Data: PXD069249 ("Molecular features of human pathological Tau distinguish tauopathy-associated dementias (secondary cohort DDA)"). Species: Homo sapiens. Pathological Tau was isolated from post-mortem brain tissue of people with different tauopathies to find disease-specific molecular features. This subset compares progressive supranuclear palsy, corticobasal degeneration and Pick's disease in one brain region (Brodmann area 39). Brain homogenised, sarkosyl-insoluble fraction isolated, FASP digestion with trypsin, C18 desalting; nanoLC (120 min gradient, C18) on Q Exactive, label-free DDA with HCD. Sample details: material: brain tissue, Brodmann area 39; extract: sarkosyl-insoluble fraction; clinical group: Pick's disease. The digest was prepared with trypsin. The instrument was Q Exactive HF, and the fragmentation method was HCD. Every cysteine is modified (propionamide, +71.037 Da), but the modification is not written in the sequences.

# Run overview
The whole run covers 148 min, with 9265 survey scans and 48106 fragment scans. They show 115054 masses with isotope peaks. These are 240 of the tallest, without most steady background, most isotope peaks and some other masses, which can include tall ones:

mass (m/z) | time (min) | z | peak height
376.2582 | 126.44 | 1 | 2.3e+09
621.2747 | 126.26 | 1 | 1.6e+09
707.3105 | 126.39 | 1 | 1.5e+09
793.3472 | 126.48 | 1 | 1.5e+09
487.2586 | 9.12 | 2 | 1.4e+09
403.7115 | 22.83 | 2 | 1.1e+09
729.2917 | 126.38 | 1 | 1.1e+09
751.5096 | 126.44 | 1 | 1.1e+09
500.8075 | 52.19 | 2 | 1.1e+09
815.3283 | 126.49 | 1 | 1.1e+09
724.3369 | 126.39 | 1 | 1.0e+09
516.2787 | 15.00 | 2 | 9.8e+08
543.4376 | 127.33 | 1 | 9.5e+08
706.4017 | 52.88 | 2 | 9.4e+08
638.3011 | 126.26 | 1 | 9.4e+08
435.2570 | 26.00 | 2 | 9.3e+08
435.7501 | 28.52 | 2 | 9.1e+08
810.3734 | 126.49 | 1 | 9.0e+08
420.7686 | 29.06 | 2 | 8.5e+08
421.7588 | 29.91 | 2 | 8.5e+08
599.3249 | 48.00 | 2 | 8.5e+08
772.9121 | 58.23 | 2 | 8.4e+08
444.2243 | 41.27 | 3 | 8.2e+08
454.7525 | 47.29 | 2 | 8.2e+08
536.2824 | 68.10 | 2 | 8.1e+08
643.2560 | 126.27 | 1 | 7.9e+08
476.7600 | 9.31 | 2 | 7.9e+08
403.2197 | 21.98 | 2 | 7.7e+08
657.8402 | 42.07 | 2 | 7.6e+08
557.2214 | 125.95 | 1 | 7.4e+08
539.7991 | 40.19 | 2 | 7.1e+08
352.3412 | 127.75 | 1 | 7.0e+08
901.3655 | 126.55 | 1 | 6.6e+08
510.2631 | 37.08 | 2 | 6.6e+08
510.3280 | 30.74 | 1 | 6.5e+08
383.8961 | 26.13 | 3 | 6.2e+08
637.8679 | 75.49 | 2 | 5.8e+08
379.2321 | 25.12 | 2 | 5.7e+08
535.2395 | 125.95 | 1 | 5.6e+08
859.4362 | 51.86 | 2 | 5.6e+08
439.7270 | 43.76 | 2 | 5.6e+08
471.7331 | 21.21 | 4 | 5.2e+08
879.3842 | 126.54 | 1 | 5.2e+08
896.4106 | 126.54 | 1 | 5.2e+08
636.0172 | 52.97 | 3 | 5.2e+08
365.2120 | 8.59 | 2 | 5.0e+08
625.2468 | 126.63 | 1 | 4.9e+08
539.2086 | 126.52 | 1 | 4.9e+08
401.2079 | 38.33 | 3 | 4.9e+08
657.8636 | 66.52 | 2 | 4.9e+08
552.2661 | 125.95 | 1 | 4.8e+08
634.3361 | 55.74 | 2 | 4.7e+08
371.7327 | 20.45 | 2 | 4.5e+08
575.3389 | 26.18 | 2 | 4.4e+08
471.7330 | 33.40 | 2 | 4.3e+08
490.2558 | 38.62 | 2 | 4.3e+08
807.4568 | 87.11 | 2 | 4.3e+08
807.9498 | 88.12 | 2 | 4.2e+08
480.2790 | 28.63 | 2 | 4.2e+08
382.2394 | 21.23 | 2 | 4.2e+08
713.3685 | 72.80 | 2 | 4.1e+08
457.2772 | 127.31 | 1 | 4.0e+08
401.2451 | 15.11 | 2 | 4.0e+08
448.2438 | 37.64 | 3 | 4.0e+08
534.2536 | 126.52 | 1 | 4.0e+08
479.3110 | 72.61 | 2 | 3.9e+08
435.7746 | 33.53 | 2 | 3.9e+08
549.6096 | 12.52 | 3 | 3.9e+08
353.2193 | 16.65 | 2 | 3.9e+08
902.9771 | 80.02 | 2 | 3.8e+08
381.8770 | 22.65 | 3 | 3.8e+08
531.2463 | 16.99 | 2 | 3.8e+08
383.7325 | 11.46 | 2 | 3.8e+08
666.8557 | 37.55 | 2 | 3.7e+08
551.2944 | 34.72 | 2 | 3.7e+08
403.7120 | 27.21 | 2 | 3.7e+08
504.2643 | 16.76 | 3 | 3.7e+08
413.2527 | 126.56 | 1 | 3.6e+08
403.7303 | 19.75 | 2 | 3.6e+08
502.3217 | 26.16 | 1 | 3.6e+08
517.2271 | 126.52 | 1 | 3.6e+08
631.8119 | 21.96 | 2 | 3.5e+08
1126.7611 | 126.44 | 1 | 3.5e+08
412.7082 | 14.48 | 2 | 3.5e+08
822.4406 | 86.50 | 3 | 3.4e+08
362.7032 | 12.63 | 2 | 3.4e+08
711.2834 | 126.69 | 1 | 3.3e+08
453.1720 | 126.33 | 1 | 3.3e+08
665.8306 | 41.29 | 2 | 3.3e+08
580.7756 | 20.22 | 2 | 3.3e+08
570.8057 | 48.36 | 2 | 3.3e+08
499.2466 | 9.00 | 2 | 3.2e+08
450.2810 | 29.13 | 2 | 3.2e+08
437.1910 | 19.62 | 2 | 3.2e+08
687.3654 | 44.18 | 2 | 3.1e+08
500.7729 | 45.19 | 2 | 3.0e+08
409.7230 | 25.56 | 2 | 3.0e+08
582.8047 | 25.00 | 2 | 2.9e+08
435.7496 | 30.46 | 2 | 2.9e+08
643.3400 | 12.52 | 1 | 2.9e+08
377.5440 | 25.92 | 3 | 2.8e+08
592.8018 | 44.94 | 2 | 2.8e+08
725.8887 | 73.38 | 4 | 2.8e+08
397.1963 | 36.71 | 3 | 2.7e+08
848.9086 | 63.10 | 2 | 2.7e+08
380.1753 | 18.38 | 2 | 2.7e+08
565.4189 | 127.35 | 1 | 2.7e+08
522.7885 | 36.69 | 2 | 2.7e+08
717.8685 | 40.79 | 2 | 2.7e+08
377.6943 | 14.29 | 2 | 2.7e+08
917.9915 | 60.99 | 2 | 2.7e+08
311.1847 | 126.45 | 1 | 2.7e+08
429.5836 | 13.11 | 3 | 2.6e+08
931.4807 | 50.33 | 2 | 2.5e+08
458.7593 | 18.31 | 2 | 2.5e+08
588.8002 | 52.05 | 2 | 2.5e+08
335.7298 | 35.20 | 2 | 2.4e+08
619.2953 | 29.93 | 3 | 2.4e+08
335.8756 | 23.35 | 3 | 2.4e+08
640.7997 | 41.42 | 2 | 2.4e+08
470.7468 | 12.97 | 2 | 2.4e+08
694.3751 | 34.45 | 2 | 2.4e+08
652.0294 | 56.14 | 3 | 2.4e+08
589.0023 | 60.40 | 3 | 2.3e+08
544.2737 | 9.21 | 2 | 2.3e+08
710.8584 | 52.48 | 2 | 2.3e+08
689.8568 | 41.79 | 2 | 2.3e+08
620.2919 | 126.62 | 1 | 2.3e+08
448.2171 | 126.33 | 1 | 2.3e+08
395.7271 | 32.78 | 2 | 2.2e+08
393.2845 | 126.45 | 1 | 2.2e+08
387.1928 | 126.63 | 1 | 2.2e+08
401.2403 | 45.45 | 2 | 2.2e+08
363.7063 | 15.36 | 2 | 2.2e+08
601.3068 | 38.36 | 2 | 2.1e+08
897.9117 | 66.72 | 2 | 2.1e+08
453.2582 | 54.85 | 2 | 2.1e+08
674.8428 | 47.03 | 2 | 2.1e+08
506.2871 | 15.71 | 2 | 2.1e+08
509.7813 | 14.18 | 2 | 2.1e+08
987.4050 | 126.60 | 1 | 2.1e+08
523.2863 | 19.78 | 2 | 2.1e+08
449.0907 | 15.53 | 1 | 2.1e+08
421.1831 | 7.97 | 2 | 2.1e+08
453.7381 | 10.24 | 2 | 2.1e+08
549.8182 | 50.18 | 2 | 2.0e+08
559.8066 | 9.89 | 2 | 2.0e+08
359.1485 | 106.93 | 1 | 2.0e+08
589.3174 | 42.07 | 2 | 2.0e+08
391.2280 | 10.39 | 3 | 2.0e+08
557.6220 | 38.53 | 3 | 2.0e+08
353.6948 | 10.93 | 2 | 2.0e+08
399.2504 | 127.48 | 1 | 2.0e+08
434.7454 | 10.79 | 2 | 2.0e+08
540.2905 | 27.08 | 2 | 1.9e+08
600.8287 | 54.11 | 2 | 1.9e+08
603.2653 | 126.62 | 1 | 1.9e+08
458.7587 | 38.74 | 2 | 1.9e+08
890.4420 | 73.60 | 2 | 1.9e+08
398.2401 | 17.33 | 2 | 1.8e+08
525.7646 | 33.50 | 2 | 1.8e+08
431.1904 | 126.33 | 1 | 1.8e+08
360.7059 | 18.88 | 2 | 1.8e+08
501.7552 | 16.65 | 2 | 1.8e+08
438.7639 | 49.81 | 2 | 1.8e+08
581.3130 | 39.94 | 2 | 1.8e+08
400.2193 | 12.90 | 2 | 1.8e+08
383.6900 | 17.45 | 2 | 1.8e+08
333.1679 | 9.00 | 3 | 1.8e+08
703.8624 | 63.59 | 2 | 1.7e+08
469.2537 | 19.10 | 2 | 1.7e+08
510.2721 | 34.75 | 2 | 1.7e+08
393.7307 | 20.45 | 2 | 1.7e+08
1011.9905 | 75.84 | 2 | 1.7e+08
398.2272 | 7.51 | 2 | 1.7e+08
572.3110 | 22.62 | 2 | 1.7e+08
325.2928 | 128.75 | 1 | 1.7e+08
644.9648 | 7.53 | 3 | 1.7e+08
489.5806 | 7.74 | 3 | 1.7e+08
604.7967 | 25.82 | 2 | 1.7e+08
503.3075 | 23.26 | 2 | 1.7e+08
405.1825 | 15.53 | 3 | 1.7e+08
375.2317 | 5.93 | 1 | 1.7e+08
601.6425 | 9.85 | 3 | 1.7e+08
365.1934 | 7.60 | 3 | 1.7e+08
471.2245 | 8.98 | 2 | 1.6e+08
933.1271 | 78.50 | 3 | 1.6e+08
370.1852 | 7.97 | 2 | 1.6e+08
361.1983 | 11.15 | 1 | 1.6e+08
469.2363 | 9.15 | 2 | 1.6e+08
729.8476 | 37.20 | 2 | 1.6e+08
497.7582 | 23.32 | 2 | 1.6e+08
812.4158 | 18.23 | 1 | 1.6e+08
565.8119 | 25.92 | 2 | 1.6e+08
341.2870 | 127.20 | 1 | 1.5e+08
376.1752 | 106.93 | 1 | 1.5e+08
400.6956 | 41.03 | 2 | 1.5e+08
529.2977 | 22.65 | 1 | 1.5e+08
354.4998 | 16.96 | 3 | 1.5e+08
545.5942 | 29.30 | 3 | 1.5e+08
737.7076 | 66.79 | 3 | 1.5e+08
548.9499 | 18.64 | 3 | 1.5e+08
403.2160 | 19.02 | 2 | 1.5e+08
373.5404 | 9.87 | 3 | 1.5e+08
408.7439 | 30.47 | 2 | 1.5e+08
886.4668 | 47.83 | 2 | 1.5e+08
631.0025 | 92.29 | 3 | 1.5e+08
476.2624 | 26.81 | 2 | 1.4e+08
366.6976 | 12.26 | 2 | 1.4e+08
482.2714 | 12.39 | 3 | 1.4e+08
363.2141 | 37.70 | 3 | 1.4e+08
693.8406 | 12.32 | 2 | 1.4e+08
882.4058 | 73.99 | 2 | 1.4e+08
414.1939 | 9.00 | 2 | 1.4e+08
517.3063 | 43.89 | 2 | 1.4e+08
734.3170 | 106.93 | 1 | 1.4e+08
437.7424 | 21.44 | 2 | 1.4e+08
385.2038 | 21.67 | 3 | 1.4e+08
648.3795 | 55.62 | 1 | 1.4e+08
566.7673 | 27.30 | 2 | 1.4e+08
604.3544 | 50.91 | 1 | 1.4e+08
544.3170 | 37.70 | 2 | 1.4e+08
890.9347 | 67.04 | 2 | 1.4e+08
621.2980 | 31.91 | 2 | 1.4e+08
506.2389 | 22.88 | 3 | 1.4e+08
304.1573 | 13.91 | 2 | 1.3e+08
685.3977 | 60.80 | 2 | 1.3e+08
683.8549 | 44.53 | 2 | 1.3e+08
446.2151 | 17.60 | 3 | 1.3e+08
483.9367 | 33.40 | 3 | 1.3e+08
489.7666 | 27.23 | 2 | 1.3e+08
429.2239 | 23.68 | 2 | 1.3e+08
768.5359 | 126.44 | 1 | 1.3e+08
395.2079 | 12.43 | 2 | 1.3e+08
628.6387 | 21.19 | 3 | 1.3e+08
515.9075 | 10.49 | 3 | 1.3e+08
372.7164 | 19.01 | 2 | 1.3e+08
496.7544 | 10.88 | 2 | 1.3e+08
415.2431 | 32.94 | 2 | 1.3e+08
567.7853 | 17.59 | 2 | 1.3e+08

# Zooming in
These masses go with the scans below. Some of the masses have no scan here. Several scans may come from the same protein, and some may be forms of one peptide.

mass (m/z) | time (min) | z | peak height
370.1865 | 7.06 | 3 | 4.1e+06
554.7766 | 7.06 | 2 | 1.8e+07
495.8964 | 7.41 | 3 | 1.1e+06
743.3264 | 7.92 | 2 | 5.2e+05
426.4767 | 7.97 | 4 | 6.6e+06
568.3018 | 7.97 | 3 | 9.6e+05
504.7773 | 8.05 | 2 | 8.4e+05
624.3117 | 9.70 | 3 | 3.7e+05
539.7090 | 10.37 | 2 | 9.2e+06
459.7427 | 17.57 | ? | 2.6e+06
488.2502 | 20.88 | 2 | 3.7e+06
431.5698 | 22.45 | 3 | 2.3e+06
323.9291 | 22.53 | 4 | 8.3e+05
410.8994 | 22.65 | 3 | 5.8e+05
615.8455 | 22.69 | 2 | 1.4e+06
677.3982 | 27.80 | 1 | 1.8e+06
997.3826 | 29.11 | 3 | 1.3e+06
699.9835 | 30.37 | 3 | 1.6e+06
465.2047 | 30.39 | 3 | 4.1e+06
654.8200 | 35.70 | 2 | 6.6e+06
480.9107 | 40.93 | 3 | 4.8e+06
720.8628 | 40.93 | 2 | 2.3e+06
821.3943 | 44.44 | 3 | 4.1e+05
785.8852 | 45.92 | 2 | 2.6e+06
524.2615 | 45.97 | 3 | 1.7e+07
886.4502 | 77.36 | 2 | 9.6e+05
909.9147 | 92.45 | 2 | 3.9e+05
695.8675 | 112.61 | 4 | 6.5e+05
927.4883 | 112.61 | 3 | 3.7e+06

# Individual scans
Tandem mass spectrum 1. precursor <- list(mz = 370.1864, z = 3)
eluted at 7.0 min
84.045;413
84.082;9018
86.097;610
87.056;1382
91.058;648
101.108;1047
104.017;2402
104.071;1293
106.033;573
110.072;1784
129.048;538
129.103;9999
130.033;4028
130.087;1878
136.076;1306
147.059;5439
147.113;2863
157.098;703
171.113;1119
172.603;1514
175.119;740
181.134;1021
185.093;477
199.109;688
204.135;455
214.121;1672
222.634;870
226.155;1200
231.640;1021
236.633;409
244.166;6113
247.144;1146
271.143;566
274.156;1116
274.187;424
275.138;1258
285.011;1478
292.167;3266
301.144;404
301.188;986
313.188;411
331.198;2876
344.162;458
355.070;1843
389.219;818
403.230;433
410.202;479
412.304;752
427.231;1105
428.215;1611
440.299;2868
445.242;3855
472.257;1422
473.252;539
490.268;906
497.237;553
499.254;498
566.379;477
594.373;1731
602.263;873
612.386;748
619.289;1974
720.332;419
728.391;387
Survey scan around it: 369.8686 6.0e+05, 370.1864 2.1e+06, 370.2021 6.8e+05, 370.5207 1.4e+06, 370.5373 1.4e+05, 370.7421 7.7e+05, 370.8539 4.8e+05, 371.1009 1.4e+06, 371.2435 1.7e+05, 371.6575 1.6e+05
Best candidate: KYPTCNSPK - 0.99
Fragment assignments: 147.113 [y1] | 244.166 [y2] | 331.198 [y3] | 445.242 [y4] | 619.289 [y5] | 720.332 [y6] | 292.167 [b2] | 389.219 [b3] | 490.268 [b4] | 129.103 [y1-H2O] | 130.087 [y1-NH3] | 226.155 [y2-H2O] | 313.188 [y3-H2O] | 157.098 [y3-H2O^2] | 427.231 [y4-H2O] | 428.215 [y4-NH3] | 214.121 [y4-H2O^2] | 602.263 [y5-NH3] | 301.144 [y5-H2O^2] | 274.156 [b2-H2O] | 275.138 [b2-NH3] | 472.257 [b4-H2O] | 236.633 [b4-H2O^2] | 101.108 [a1] | 84.082 [immonium K-NH3] | 87.056 [immonium N] | 136.076 [immonium Y]

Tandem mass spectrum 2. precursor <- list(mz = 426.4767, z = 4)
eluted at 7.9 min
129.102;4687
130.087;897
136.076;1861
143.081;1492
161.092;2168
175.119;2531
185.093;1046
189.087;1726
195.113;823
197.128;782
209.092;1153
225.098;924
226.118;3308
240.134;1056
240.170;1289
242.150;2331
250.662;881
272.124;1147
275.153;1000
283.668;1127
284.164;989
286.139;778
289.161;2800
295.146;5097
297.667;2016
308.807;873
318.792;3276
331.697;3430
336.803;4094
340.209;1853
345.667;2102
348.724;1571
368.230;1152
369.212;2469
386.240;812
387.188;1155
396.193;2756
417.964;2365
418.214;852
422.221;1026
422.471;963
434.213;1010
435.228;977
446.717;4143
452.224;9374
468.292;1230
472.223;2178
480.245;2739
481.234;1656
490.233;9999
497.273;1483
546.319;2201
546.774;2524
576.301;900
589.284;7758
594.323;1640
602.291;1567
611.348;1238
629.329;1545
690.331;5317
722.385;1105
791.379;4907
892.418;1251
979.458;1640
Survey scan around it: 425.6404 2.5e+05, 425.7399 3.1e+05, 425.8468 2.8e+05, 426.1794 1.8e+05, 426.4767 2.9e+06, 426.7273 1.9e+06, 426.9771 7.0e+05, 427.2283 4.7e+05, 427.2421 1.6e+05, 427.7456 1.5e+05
Best candidate: KKEPQISTTTHYNR - 0.99
Fragment assignments: 175.119 [y1] | 289.161 [y2] | 452.224 [y3] | 589.284 [y4] | 295.146 [y4^2] | 690.331 [y5] | 345.667 [y5^2] | 791.379 [y6] | 396.193 [y6^2] | 892.418 [y7] | 446.717 [y7^2] | 979.458 [y8] | 490.233 [y8^2] | 546.774 [y9^2] | 129.102 [b2^2] | 386.240 [b3] | 242.150 [b4^2] | 611.348 [b5] | 434.213 [y3-H2O] | 387.188 [y6-H2O^2] | 602.291 [y10-NH3^2] | 240.170 [b2-NH3] | 368.230 [b3-H2O] | 369.212 [b3-NH3] | 594.323 [b5-NH3] | 297.667 [b5-NH3^2] | 422.221 [precursor-NH3^4] | 161.092 [internal-ST-CO] | 189.087 [internal-ST] | 226.118 [internal-PQ] | 136.076 [immonium Y] | 422.471 [precursor-NH3^4 M+1]

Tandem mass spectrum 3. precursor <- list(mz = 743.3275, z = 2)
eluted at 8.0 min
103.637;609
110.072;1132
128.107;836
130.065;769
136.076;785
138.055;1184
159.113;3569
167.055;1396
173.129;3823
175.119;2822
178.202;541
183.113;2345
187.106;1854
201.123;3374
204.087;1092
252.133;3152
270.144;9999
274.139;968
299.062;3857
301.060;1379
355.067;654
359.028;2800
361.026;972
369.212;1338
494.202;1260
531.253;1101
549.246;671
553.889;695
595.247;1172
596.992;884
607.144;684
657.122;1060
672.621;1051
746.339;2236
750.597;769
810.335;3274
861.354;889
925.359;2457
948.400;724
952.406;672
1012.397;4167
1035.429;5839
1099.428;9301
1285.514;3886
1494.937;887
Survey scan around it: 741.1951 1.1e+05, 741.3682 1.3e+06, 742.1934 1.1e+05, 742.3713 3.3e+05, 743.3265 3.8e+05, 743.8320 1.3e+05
Best candidate: VTSVSSDSQTGM(+15.99)DR - 0.99
Fragment assignments: 175.119 [y1] | 494.202 [y4] | 595.247 [y5] | 810.335 [y7] | 925.359 [y8] | 1012.397 [y9] | 1099.428 [y10] | 1285.514 [y12] | 201.123 [b2] | 531.253 [y5-CH4SO] | 746.339 [y7-CH4SO] | 948.400 [y9-CH4SO] | 1035.429 [y10-CH4SO] | 183.113 [b2-H2O] | 270.144 [b3-H2O] | 369.212 [b4-H2O] | 173.129 [a2] | 159.113 [internal-SV-CO] | 187.106 [internal-SV] | 274.139 [internal-SVS]

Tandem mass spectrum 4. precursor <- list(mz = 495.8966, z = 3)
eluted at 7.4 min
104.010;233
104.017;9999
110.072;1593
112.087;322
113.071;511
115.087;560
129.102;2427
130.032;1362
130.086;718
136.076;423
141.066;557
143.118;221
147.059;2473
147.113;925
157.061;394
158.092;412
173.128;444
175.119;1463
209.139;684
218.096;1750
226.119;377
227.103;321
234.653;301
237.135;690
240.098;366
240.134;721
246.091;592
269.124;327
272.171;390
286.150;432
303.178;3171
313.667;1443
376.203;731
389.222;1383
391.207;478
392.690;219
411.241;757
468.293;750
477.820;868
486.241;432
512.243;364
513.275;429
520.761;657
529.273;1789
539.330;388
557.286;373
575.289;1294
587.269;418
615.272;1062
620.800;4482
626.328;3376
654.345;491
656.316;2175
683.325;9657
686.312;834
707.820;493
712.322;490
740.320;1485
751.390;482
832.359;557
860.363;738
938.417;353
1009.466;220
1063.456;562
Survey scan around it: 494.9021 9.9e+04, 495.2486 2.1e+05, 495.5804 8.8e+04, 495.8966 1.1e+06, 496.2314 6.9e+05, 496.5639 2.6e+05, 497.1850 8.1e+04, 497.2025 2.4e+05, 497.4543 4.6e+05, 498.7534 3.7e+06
Best candidate: CAAEREEPPEQR - 0.99
Fragment assignments: 175.119 [y1] | 303.178 [y2] | 529.273 [y4] | 626.328 [y5] | 313.667 [y5^2] | 520.761 [y8^2] | 620.800 [y10^2] | 656.316 [y11^2] | 246.091 [b2] | 860.363 [b7] | 158.092 [y1-NH3] | 286.150 [y2-NH3] | 512.243 [y4-NH3] | 147.059 [a1] | 218.096 [a2] | 832.359 [a7] | 112.087 [immonium R-NH3]

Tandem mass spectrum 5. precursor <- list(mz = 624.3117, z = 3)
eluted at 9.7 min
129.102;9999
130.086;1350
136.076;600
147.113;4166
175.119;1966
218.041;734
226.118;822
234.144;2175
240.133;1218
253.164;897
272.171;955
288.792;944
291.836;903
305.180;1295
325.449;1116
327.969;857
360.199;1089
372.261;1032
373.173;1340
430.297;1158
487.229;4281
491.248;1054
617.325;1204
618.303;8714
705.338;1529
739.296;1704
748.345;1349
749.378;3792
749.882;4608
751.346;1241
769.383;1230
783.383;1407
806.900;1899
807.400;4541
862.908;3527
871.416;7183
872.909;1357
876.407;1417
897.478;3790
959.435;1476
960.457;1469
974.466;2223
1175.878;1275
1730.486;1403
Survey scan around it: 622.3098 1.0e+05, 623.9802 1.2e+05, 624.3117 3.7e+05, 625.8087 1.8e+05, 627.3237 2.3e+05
Best candidate: KEDLRPSAPQQEGEASK at M+1 - 0.90
Fragment assignments: 147.113 [y1] | 234.144 [y2] | 305.180 [y3] | 491.248 [y5] | 748.345 [y7] | 876.407 [y8] | 487.229 [y9^2] | 749.378 [y14^2] | 806.900 [y15^2] | 871.416 [y16^2] | 373.173 [b3] | 897.478 [b8] | 783.383 [b14^2] | 129.102 [y1-H2O] | 130.086 [y1-NH3] | 862.908 [y16-NH3^2] | 240.133 [b2-H2O] | 617.325 [b11-NH3^2] | 618.303 [precursor-NH3^3] | 226.118 [internal-PQ] | 749.882 [y14^2 M+1] | 807.400 [y15^2 M+1]

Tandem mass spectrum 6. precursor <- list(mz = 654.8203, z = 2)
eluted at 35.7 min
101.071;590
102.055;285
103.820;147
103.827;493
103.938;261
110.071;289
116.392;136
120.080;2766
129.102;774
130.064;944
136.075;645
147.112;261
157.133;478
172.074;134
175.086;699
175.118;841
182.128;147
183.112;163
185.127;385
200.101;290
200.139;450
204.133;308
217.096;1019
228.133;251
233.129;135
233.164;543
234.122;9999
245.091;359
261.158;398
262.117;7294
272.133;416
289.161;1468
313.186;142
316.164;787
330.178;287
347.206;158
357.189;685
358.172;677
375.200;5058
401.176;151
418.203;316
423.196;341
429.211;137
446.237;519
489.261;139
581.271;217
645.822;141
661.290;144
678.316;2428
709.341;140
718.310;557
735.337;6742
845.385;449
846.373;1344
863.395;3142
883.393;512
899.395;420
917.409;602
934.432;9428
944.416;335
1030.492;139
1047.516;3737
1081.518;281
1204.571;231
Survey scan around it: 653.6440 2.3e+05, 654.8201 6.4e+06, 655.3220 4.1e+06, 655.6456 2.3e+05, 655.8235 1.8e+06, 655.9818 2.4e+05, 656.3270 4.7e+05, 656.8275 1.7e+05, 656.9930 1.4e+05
Best candidate: NFIAQGPYENR - 0.99
Fragment assignments: 175.118 [y1] | 289.161 [y2] | 418.203 [y3] | 678.316 [y5] | 735.337 [y6] | 863.395 [y7] | 934.432 [y8] | 1047.516 [y9] | 262.117 [b2] | 375.200 [b3] | 446.237 [b4] | 272.133 [y2-NH3] | 401.176 [y3-NH3] | 661.290 [y5-NH3] | 718.310 [y6-NH3] | 845.385 [y7-H2O] | 846.373 [y7-NH3] | 423.196 [y7-H2O^2] | 917.409 [y8-NH3] | 1030.492 [y9-NH3] | 245.091 [b2-NH3] | 357.189 [b3-H2O] | 358.172 [b3-NH3] | 429.211 [b4-NH3] | 234.122 [a2] | 347.206 [a3] | 157.133 [internal-IA-CO] | 185.127 [internal-IA] | 200.101 [internal-AQ] | 233.164 [internal-FI-CO] | 261.158 [internal-FI] | 313.186 [internal-IAQ] | 101.071 [immonium Q] | 102.055 [immonium E] | 120.080 [immonium F] | 136.075 [immonium Y]

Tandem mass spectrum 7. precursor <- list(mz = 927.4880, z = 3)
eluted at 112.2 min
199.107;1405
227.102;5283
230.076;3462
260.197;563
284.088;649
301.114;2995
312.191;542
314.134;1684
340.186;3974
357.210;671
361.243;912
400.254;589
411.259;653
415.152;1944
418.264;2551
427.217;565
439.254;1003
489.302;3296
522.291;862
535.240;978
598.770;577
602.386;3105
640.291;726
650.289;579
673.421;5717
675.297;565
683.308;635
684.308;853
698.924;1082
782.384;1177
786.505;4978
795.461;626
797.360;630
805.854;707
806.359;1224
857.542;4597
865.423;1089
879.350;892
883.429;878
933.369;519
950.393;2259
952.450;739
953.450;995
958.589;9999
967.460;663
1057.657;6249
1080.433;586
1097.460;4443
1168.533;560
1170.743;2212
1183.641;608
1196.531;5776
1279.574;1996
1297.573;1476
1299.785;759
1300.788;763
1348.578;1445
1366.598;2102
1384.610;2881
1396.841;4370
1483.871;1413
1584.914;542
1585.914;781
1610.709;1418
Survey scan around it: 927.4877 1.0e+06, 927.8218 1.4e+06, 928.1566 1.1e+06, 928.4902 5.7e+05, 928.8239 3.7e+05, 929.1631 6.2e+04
Best candidate: NDANPETHAFVTSPEIVTALAIAGTLK - 0.99
Fragment assignments: 260.197 [y2] | 361.243 [y3] | 418.264 [y4] | 489.302 [y5] | 602.386 [y6] | 673.421 [y7] | 786.505 [y8] | 857.542 [y9] | 958.589 [y10] | 1057.657 [y11] | 1170.743 [y12] | 1299.785 [y13] | 1396.841 [y14] | 698.924 [y14^2] | 1483.871 [y15] | 1584.914 [y16] | 1183.641 [y23^2] | 230.076 [b2] | 301.114 [b3] | 415.152 [b4] | 879.350 [b8] | 950.393 [b9] | 1097.460 [b10] | 1196.531 [b11] | 598.770 [b11^2] | 1297.573 [b12] | 1384.610 [b13] | 1610.709 [b15] | 805.854 [b15^2] | 400.254 [y4-H2O] | 284.088 [b3-NH3] | 933.369 [b9-NH3] | 1080.433 [b10-NH3] | 1279.574 [b12-H2O] | 640.291 [b12-H2O^2] | 1366.598 [b13-H2O] | 953.450 [b18-H2O^2] | 1168.533 [a11] | 199.107 [internal-PE-CO] | 227.102 [internal-PE] | 314.134 [internal-SPE] | 340.186 [internal-PEI] | 357.210 [internal-TALA] | 427.217 [internal-SPEI] | 439.254 [internal-PEIV] | 683.308 [internal-PETHAF] | 806.359 [b15^2 M+1] | 1300.788 [y13 M+1] | 1585.914 [y16 M+1]

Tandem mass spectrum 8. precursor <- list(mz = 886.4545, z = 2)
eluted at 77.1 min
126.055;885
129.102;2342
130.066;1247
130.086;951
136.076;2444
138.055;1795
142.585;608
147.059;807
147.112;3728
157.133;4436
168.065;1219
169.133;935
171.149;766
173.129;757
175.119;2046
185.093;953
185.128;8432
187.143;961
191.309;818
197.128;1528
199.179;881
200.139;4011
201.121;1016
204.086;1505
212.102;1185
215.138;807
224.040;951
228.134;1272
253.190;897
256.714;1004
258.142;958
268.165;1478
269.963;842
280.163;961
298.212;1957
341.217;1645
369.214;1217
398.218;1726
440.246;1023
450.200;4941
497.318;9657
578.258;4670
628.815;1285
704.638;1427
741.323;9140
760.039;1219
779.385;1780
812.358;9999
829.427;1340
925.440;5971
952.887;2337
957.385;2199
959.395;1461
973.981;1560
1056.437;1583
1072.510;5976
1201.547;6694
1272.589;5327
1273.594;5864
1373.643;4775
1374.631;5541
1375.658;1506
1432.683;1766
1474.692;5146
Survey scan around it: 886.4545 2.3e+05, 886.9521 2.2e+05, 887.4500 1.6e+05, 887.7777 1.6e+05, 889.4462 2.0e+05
Best candidate: LALTTAEFLAYQCEK - 0.99
Fragment assignments: 147.112 [y1] | 450.200 [y3] | 578.258 [y4] | 741.323 [y5] | 812.358 [y6] | 925.440 [y7] | 1072.510 [y8] | 1201.547 [y9] | 1272.589 [y10] | 1373.643 [y11] | 1474.692 [y12] | 185.128 [b2] | 298.212 [b3] | 129.102 [y1-H2O] | 130.086 [y1-NH3] | 258.142 [y2-H2O] | 157.133 [a2] | 187.143 [internal-LT-CO] | 197.128 [internal-LT-H2O] | 215.138 [internal-LT] | 136.076 [immonium Y] | 1273.594 [y10 M+1]

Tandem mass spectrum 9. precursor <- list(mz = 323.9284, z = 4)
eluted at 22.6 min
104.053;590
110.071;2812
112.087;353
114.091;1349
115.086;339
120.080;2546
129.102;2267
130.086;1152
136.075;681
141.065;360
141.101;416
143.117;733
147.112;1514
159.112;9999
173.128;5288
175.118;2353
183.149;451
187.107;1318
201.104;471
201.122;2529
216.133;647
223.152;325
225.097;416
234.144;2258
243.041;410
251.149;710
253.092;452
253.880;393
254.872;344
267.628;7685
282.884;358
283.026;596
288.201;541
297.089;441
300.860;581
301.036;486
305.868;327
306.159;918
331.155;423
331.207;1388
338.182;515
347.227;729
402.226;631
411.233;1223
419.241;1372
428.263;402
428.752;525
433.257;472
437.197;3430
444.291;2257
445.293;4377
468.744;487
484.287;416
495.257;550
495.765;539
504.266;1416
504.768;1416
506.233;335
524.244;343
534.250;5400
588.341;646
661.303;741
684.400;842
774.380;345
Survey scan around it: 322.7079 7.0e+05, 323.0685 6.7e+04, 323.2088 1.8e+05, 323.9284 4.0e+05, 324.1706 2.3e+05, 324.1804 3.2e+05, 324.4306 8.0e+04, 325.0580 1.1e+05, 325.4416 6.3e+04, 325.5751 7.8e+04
Best candidate: VSVADHSLHLSK - 0.99
Fragment assignments: 147.112 [y1] | 234.144 [y2] | 347.227 [y3] | 484.287 [y4] | 684.400 [y6] | 411.233 [y7^2] | 468.744 [y8^2] | 504.266 [y9^2] | 187.107 [b2] | 129.102 [y1-H2O] | 130.086 [y1-NH3] | 216.133 [y2-H2O] | 402.226 [y7-H2O^2] | 495.257 [y9-H2O^2] | 159.112 [a2] | 338.182 [internal-HSL] | 110.071 [immonium H] | 504.768 [y9^2 M+1]

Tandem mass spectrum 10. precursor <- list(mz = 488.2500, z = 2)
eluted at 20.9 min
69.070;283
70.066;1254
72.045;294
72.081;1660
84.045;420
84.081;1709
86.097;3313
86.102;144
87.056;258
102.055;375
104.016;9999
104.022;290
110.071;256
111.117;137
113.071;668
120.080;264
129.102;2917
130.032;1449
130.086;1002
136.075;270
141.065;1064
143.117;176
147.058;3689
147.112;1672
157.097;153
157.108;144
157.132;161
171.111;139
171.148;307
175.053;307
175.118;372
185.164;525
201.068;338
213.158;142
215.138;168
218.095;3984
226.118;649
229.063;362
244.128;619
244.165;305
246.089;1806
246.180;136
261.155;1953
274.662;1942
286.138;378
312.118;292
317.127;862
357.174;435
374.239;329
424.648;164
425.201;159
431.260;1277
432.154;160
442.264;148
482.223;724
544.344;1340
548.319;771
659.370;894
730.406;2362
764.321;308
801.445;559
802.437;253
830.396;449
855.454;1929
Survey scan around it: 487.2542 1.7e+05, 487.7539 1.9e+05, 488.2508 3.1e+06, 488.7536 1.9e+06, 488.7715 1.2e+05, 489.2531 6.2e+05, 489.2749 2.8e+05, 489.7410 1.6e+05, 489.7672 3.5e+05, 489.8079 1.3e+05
Best candidate: CAADLGLNK - 0.99
Fragment assignments: 147.112 [y1] | 261.155 [y2] | 374.239 [y3] | 431.260 [y4] | 544.344 [y5] | 659.370 [y6] | 730.406 [y7] | 801.445 [y8] | 246.089 [b2] | 317.127 [b3] | 432.154 [b4] | 129.102 [y1-H2O] | 130.086 [y1-NH3] | 244.128 [y2-NH3] | 147.058 [a1] | 218.095 [a2] | 143.117 [internal-LG-CO] | 171.111 [internal-LG] | 286.138 [internal-DLG] | 357.174 [internal-ADLG] | 84.081 [immonium K-NH3] | 86.097 [immonium L/I] | 87.056 [immonium N]

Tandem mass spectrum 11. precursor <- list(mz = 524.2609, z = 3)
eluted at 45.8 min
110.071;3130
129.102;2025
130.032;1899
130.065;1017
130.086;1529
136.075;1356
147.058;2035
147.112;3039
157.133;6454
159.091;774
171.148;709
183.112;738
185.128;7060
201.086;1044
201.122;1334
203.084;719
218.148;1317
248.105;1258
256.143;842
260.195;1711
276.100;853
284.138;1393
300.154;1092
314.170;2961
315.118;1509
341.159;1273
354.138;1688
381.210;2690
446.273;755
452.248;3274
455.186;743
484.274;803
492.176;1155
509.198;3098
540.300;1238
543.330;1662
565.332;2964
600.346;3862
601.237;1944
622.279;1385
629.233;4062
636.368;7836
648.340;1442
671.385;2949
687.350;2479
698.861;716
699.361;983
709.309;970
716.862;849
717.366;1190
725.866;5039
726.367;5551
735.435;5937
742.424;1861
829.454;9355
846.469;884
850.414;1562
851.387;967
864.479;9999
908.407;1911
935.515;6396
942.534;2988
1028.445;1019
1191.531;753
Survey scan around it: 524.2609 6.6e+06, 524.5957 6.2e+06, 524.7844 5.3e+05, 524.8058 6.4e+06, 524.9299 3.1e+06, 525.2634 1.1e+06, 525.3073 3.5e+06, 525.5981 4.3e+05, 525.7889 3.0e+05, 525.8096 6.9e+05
Best candidate: CTTDHISAAGPWLK - 0.99
Fragment assignments: 147.112 [y1] | 260.195 [y2] | 446.273 [y3] | 543.330 [y4] | 600.346 [y5] | 671.385 [y6] | 742.424 [y7] | 829.454 [y8] | 942.534 [y9] | 540.300 [y10^2] | 648.340 [y12^2] | 698.861 [y13^2] | 276.100 [b2] | 492.176 [b4] | 629.233 [b5] | 315.118 [b5^2] | 1028.445 [b10] | 129.102 [y1-H2O] | 130.086 [y1-NH3] | 147.058 [a1] | 248.105 [a2] | 601.237 [a5] | 341.159 [internal-GPW] | 354.138 [internal-TDH] | 455.186 [internal-TTDH] | 110.071 [immonium H] | 159.091 [immonium W] | 699.361 [y13^2 M+1]
Likely interfering peptide: LAEVALAYAK [z=2] - 185.128 [b2] | 218.148 [y2] | 314.170 [b3] | 381.210 [y3] | 452.248 [y4] | 484.274 [b5] | 565.332 [y5] | 636.368 [y6] | 735.435 [y7] | 864.479 [y8] | 935.515 [y9]

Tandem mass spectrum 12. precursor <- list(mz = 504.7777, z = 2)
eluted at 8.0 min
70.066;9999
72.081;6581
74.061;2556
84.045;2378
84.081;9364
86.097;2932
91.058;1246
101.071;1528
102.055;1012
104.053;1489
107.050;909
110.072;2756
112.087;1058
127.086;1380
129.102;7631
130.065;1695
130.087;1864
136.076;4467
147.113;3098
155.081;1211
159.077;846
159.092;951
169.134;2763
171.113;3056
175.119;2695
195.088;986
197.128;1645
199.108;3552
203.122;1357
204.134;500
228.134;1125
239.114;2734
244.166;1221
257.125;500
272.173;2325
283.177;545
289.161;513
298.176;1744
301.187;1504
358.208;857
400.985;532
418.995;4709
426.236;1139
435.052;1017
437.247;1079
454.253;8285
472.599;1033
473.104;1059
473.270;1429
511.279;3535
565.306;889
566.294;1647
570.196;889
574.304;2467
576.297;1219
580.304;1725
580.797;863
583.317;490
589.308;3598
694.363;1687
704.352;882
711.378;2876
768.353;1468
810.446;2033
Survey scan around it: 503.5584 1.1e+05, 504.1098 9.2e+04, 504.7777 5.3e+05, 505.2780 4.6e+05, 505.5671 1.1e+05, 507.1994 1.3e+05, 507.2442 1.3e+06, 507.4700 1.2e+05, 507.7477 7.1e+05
Best candidate: TPVQQPGPGK - 0.99
Fragment assignments: 147.113 [y1] | 204.134 [y2] | 301.187 [y3] | 358.208 [y4] | 228.134 [y5^2] | 583.317 [y6] | 711.378 [y7] | 810.446 [y8] | 454.253 [y9^2] | 199.108 [b2] | 298.176 [b3] | 426.236 [b4] | 129.102 [y1-H2O] | 130.087 [y1-NH3] | 283.177 [y3-H2O] | 566.294 [y6-NH3] | 74.061 [a1] | 171.113 [a2] | 70.066 [immonium P] | 72.081 [immonium V] | 84.045 [immonium Q-NH3] | 84.081 [immonium K-NH3] | 101.071 [immonium Q]

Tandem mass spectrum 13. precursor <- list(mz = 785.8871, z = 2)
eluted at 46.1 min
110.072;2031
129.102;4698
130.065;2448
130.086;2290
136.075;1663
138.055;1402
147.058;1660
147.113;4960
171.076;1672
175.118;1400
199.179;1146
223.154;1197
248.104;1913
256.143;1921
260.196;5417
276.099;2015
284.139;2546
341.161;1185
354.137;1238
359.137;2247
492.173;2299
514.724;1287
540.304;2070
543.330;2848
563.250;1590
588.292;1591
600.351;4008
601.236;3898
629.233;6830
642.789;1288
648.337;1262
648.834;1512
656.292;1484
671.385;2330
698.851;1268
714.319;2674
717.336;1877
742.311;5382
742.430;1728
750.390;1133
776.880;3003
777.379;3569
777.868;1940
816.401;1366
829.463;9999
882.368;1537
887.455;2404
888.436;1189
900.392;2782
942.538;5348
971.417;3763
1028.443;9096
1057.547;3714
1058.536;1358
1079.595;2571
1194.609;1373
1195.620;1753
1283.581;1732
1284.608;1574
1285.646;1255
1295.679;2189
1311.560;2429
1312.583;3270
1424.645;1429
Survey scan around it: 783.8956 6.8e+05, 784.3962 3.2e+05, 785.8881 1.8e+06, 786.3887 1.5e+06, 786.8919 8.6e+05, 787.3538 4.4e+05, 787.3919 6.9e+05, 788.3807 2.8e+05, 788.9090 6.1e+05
Same neutral mass as scan 11, at another charge and at about the same time. Recurring here: scan 11's y5, y6, y7, y8, y9, y10^2, y12^2 and y13^2.
Best candidate: CTTDHISAAGPWLK - 0.99
Fragment assignments: 147.113 [y1] | 260.196 [y2] | 543.330 [y4] | 600.351 [y5] | 671.385 [y6] | 742.430 [y7] | 829.463 [y8] | 942.538 [y9] | 1079.595 [y10] | 540.304 [y10^2] | 1194.609 [y11] | 1295.679 [y12] | 648.337 [y12^2] | 698.851 [y13^2] | 276.099 [b2] | 492.173 [b4] | 629.233 [b5] | 742.311 [b6] | 900.392 [b8] | 971.417 [b9] | 1028.443 [b10] | 514.724 [b10^2] | 563.250 [b11^2] | 1311.560 [b12] | 656.292 [b12^2] | 1424.645 [b13] | 129.102 [y1-H2O] | 130.086 [y1-NH3] | 359.137 [b3-H2O] | 882.368 [b8-H2O] | 147.058 [a1] | 248.104 [a2] | 601.236 [a5] | 714.319 [a6] | 1283.581 [a12] | 776.880 [precursor-H2O^2] | 777.379 [precursor-NH3^2] | 256.143 [internal-PW-CO] | 284.139 [internal-PW] | 341.161 [internal-GPW] | 354.137 [internal-TDH] | 110.072 [immonium H] | 648.834 [y12^2 M+1] | 1195.620 [y11 M+1]

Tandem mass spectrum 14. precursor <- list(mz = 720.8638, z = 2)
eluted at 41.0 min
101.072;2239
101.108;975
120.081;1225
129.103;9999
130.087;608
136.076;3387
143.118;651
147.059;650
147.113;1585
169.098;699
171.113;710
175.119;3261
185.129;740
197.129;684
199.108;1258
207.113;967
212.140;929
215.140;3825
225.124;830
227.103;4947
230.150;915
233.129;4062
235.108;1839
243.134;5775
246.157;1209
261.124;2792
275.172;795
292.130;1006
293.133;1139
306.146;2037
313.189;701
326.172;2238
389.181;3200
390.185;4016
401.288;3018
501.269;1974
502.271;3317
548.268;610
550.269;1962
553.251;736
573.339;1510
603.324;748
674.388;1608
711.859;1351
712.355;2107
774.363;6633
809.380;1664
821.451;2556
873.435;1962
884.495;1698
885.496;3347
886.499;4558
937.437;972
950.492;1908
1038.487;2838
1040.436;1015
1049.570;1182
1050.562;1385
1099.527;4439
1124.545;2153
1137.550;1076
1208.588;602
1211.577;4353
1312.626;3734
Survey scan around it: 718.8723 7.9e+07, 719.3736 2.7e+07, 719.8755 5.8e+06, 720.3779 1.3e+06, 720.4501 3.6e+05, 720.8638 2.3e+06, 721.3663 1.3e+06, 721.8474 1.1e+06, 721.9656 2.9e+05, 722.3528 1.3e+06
Best candidate: KTSCEFTGDILR - 0.99
Fragment assignments: 175.119 [y1] | 401.288 [y3] | 573.339 [y5] | 674.388 [y6] | 821.451 [y7] | 950.492 [y8] | 1124.545 [y9] | 1211.577 [y10] | 1312.626 [y11] | 230.150 [b2] | 1040.436 [b9] | 212.140 [b2-H2O] | 101.108 [a1] | 711.859 [precursor-H2O^2] | 712.355 [precursor-NH3^2] | 120.081 [immonium F]
Likely interfering peptide: YAAVTQFEATDAR [z=2] - 235.108 [b2] | 246.157 [y2] | 306.146 [b3] | 809.380 [y7] | 937.437 [y8] | 1038.487 [y9] | 1137.550 [y10] | 1208.588 [y11]

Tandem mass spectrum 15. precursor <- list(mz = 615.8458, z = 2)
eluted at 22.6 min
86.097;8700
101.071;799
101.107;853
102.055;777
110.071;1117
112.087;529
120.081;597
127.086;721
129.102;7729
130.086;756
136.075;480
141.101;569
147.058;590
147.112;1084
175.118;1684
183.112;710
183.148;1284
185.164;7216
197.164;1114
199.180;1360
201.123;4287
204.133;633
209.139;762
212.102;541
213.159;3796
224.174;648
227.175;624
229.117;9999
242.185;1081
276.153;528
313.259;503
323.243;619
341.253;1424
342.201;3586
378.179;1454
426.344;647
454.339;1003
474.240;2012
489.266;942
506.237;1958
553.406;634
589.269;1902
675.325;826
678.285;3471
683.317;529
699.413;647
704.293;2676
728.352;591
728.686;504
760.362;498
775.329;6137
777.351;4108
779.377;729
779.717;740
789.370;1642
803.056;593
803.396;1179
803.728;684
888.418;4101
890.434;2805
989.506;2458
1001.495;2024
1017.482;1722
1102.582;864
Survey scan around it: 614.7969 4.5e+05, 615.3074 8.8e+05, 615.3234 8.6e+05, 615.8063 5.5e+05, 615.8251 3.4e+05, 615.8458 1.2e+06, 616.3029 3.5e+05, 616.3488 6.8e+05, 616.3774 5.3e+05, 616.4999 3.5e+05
Best candidate: KLVIVGDGACGK - 0.99
Fragment assignments: 147.112 [y1] | 204.133 [y2] | 378.179 [y3] | 506.237 [y5] | 678.285 [y7] | 777.351 [y8] | 890.434 [y9] | 989.506 [y10] | 1102.582 [y11] | 242.185 [b2] | 341.253 [b3] | 454.339 [b4] | 553.406 [b5] | 129.102 [y1-H2O] | 130.086 [y1-NH3] | 224.174 [b2-H2O] | 323.243 [b3-H2O] | 101.107 [a1] | 313.259 [a3] | 426.344 [a4] | 86.097 [immonium L/I]

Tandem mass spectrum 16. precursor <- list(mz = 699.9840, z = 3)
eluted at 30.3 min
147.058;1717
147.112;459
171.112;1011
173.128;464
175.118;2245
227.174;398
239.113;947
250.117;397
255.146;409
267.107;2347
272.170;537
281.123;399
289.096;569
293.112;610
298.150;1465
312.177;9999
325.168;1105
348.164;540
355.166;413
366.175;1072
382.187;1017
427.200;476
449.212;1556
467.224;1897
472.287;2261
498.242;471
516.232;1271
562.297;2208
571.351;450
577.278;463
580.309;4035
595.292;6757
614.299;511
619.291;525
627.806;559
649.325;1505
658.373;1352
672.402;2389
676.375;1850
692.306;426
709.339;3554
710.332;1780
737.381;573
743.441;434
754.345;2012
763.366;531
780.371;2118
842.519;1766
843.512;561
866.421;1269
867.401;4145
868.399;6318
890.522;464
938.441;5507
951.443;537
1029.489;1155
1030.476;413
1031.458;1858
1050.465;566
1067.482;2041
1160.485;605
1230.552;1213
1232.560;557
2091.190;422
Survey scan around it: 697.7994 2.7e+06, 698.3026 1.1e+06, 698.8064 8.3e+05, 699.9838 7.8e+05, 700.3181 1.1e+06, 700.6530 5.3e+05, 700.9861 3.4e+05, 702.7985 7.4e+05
Best candidate: HEVTICNYEASANPADHR - 0.99
Fragment assignments: 175.118 [y1] | 312.177 [y2] | 427.200 [y3] | 498.242 [y4] | 595.292 [y5] | 298.150 [y5^2] | 709.339 [y6] | 355.166 [y6^2] | 780.371 [y7] | 867.401 [y8] | 938.441 [y9] | 1067.482 [y10] | 1230.552 [y11] | 267.107 [b2] | 366.175 [b3] | 467.224 [b4] | 580.309 [b5] | 754.345 [b6] | 868.399 [b7] | 1031.458 [b8] | 516.232 [b8^2] | 1160.485 [b9] | 577.278 [y5-H2O] | 692.306 [y6-NH3] | 1050.465 [y10-NH3] | 348.164 [b3-H2O] | 449.212 [b4-H2O] | 562.297 [b5-H2O] | 239.113 [a2] | 289.096 [internal-CN] | 293.112 [internal-YE]

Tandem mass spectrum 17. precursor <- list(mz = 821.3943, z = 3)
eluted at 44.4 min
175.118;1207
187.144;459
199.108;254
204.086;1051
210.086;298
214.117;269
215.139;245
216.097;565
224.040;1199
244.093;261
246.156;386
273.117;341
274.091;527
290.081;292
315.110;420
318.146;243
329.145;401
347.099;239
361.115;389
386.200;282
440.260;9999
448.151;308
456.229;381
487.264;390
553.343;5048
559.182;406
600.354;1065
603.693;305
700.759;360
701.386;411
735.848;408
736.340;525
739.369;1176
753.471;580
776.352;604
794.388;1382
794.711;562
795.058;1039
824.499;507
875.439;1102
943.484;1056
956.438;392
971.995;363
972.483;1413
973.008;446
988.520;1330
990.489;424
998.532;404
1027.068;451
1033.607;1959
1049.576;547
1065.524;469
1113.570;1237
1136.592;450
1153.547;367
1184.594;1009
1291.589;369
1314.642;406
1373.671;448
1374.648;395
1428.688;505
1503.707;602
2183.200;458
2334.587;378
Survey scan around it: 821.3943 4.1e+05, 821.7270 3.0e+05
Best candidate: ASCDAGPMVASHQSPLVSPDPPAR at M+1 - 0.90
Fragment assignments: 175.118 [y1] | 246.156 [y2] | 440.260 [y4] | 739.369 [y7] | 943.484 [y18^2] | 971.995 [y19^2] | 448.151 [b4] | 315.110 [b3-H2O] | 244.093 [internal-DAG] | 361.115 [internal-CDA]

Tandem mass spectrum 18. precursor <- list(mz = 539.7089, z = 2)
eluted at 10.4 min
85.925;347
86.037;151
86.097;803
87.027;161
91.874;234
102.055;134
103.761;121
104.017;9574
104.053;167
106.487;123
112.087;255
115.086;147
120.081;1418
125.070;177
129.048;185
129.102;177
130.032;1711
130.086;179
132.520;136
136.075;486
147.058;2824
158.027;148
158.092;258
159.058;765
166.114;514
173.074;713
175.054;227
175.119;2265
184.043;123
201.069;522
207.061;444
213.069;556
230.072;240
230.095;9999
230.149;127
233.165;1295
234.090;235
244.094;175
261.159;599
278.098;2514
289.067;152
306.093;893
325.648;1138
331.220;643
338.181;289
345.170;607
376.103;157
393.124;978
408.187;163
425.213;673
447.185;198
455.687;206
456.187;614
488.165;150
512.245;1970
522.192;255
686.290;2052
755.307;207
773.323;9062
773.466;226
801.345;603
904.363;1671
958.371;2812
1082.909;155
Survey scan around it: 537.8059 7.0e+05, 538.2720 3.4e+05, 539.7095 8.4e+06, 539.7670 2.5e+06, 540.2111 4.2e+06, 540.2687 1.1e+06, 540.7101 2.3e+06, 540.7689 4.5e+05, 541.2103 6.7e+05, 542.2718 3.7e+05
Best candidate: CMSCSSYR - 0.99
Fragment assignments: 175.119 [y1] | 338.181 [y2] | 425.213 [y3] | 512.245 [y4] | 686.290 [y5] | 773.323 [y6] | 904.363 [y7] | 306.093 [b2] | 393.124 [b3] | 158.092 [y1-NH3] | 408.187 [y3-NH3] | 755.307 [y6-H2O] | 147.058 [a1] | 278.098 [a2] | 104.053 [immonium M] | 112.087 [immonium R-NH3] | 136.075 [immonium Y]

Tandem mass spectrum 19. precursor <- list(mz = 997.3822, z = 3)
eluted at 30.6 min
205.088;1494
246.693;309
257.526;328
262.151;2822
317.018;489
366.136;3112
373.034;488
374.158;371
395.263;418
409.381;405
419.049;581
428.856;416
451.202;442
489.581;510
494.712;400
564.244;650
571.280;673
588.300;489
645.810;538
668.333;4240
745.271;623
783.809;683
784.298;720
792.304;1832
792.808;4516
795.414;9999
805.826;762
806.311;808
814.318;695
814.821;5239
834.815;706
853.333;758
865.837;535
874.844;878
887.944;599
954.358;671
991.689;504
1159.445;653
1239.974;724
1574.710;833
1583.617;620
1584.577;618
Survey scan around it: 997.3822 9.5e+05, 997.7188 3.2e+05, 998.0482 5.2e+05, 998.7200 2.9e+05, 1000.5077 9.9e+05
Best candidate: unidentified

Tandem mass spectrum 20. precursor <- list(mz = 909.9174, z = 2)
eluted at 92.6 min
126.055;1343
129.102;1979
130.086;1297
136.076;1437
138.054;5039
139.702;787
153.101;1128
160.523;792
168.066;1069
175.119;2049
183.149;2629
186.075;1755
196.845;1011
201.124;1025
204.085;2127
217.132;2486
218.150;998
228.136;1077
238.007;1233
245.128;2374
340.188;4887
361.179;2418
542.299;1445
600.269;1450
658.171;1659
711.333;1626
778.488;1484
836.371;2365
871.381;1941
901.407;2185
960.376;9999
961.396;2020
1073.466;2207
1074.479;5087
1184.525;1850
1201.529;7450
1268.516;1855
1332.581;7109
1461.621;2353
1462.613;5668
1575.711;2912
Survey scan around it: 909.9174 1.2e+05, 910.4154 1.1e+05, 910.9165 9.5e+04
Best candidate: FPLEMQIYCFDADR - 0.99
Fragment assignments: 175.119 [y1] | 361.179 [y3] | 960.376 [y7] | 1073.466 [y8] | 1201.529 [y9] | 1332.581 [y10] | 1461.621 [y11] | 836.371 [y13^2] | 245.128 [b2] | 1184.525 [y9-NH3] | 217.132 [a2] | 901.407 [precursor-NH3^2] | 340.188 [internal-PLE] | 136.076 [immonium Y]

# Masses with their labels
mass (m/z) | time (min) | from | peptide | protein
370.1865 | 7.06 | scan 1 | KYPTCNSPK | PTPRZ1
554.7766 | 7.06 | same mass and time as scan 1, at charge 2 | KYPTCNSPK | PTPRZ1
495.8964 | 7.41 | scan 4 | CAAEREEPPEQR | PITHD1
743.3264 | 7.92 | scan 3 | VTSVSSDSQTGM(+15.99)DR | PTPRZ1
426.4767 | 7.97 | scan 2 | KKEPQISTTTHYNR | PTPRZ1
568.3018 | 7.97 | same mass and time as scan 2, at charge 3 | KKEPQISTTTHYNR | PTPRZ1
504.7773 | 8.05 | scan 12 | TPVQQPGPGK | PCLO
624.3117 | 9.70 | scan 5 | KEDLRPSAPQQEGEASK at M+1 | SNCG
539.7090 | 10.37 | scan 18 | CMSCSSYR | PTPRZ1
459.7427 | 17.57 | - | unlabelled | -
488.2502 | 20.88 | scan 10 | CAADLGLNK | HINT1
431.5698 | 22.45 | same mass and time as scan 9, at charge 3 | VSVADHSLHLSK | PRDX4
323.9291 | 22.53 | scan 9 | VSVADHSLHLSK | PRDX4
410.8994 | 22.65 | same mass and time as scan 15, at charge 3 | KLVIVGDGACGK | RHOA (or a close relative)
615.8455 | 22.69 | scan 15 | KLVIVGDGACGK | RHOA (or a close relative)
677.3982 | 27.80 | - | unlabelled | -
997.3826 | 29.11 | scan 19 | unlabelled | -
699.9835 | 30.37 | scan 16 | HEVTICNYEASANPADHR | PITHD1
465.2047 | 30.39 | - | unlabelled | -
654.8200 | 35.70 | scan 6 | NFIAQGPYENR | ATP6V1B2
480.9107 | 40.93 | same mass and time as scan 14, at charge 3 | KTSCEFTGDILR | ATP6V1B2
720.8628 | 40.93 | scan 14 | KTSCEFTGDILR | ATP6V1B2
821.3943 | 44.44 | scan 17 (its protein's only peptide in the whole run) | ASCDAGPMVASHQSPLVSPDPPAR at M+1 | PLXNB1 (rests on one peptide)
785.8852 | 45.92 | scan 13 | CTTDHISAAGPWLK | ACO2
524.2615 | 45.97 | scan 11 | CTTDHISAAGPWLK | ACO2
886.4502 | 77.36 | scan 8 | LALTTAEFLAYQCEK | ATP6V1B2 (or a close relative)
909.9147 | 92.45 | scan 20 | FPLEMQIYCFDADR | PTPRZ1
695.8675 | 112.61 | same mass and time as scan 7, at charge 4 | NDANPETHAFVTSPEIVTALAIAGTLK | ACO2
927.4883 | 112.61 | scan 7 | NDANPETHAFVTSPEIVTALAIAGTLK | ACO2

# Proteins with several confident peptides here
- Scans 1, 2, 3, 18 and 20: 5 peptides of Receptor-type tyrosine-protein phosphatase zeta (PTPRZ1, P23471). These scans cover residues 52-60, 149-162, 456-469, 1442-1449 and 1487-1500 of its 2315 residues.
- Scans 4 and 16: 2 peptides of PITH domain-containing protein 1 (PITHD1, Q9GZP4). These scans cover residues 14-25 and 182-199 of its 211 residues.
- Scans 6, 8 and 14: 3 peptides of V-type proton ATPase subunit B, brain isoform (ATP6V1B2, P21281). These scans cover residues 109-120, 277-291 and 461-471 of its 511 residues. 1 of the peptides could also come from a close relative.
- Scans 7, 11 and 13: 2 peptides of Aconitate hydratase, mitochondrial (ACO2, Q99798). These scans cover residues 480-506 and 592-605 of its 780 residues.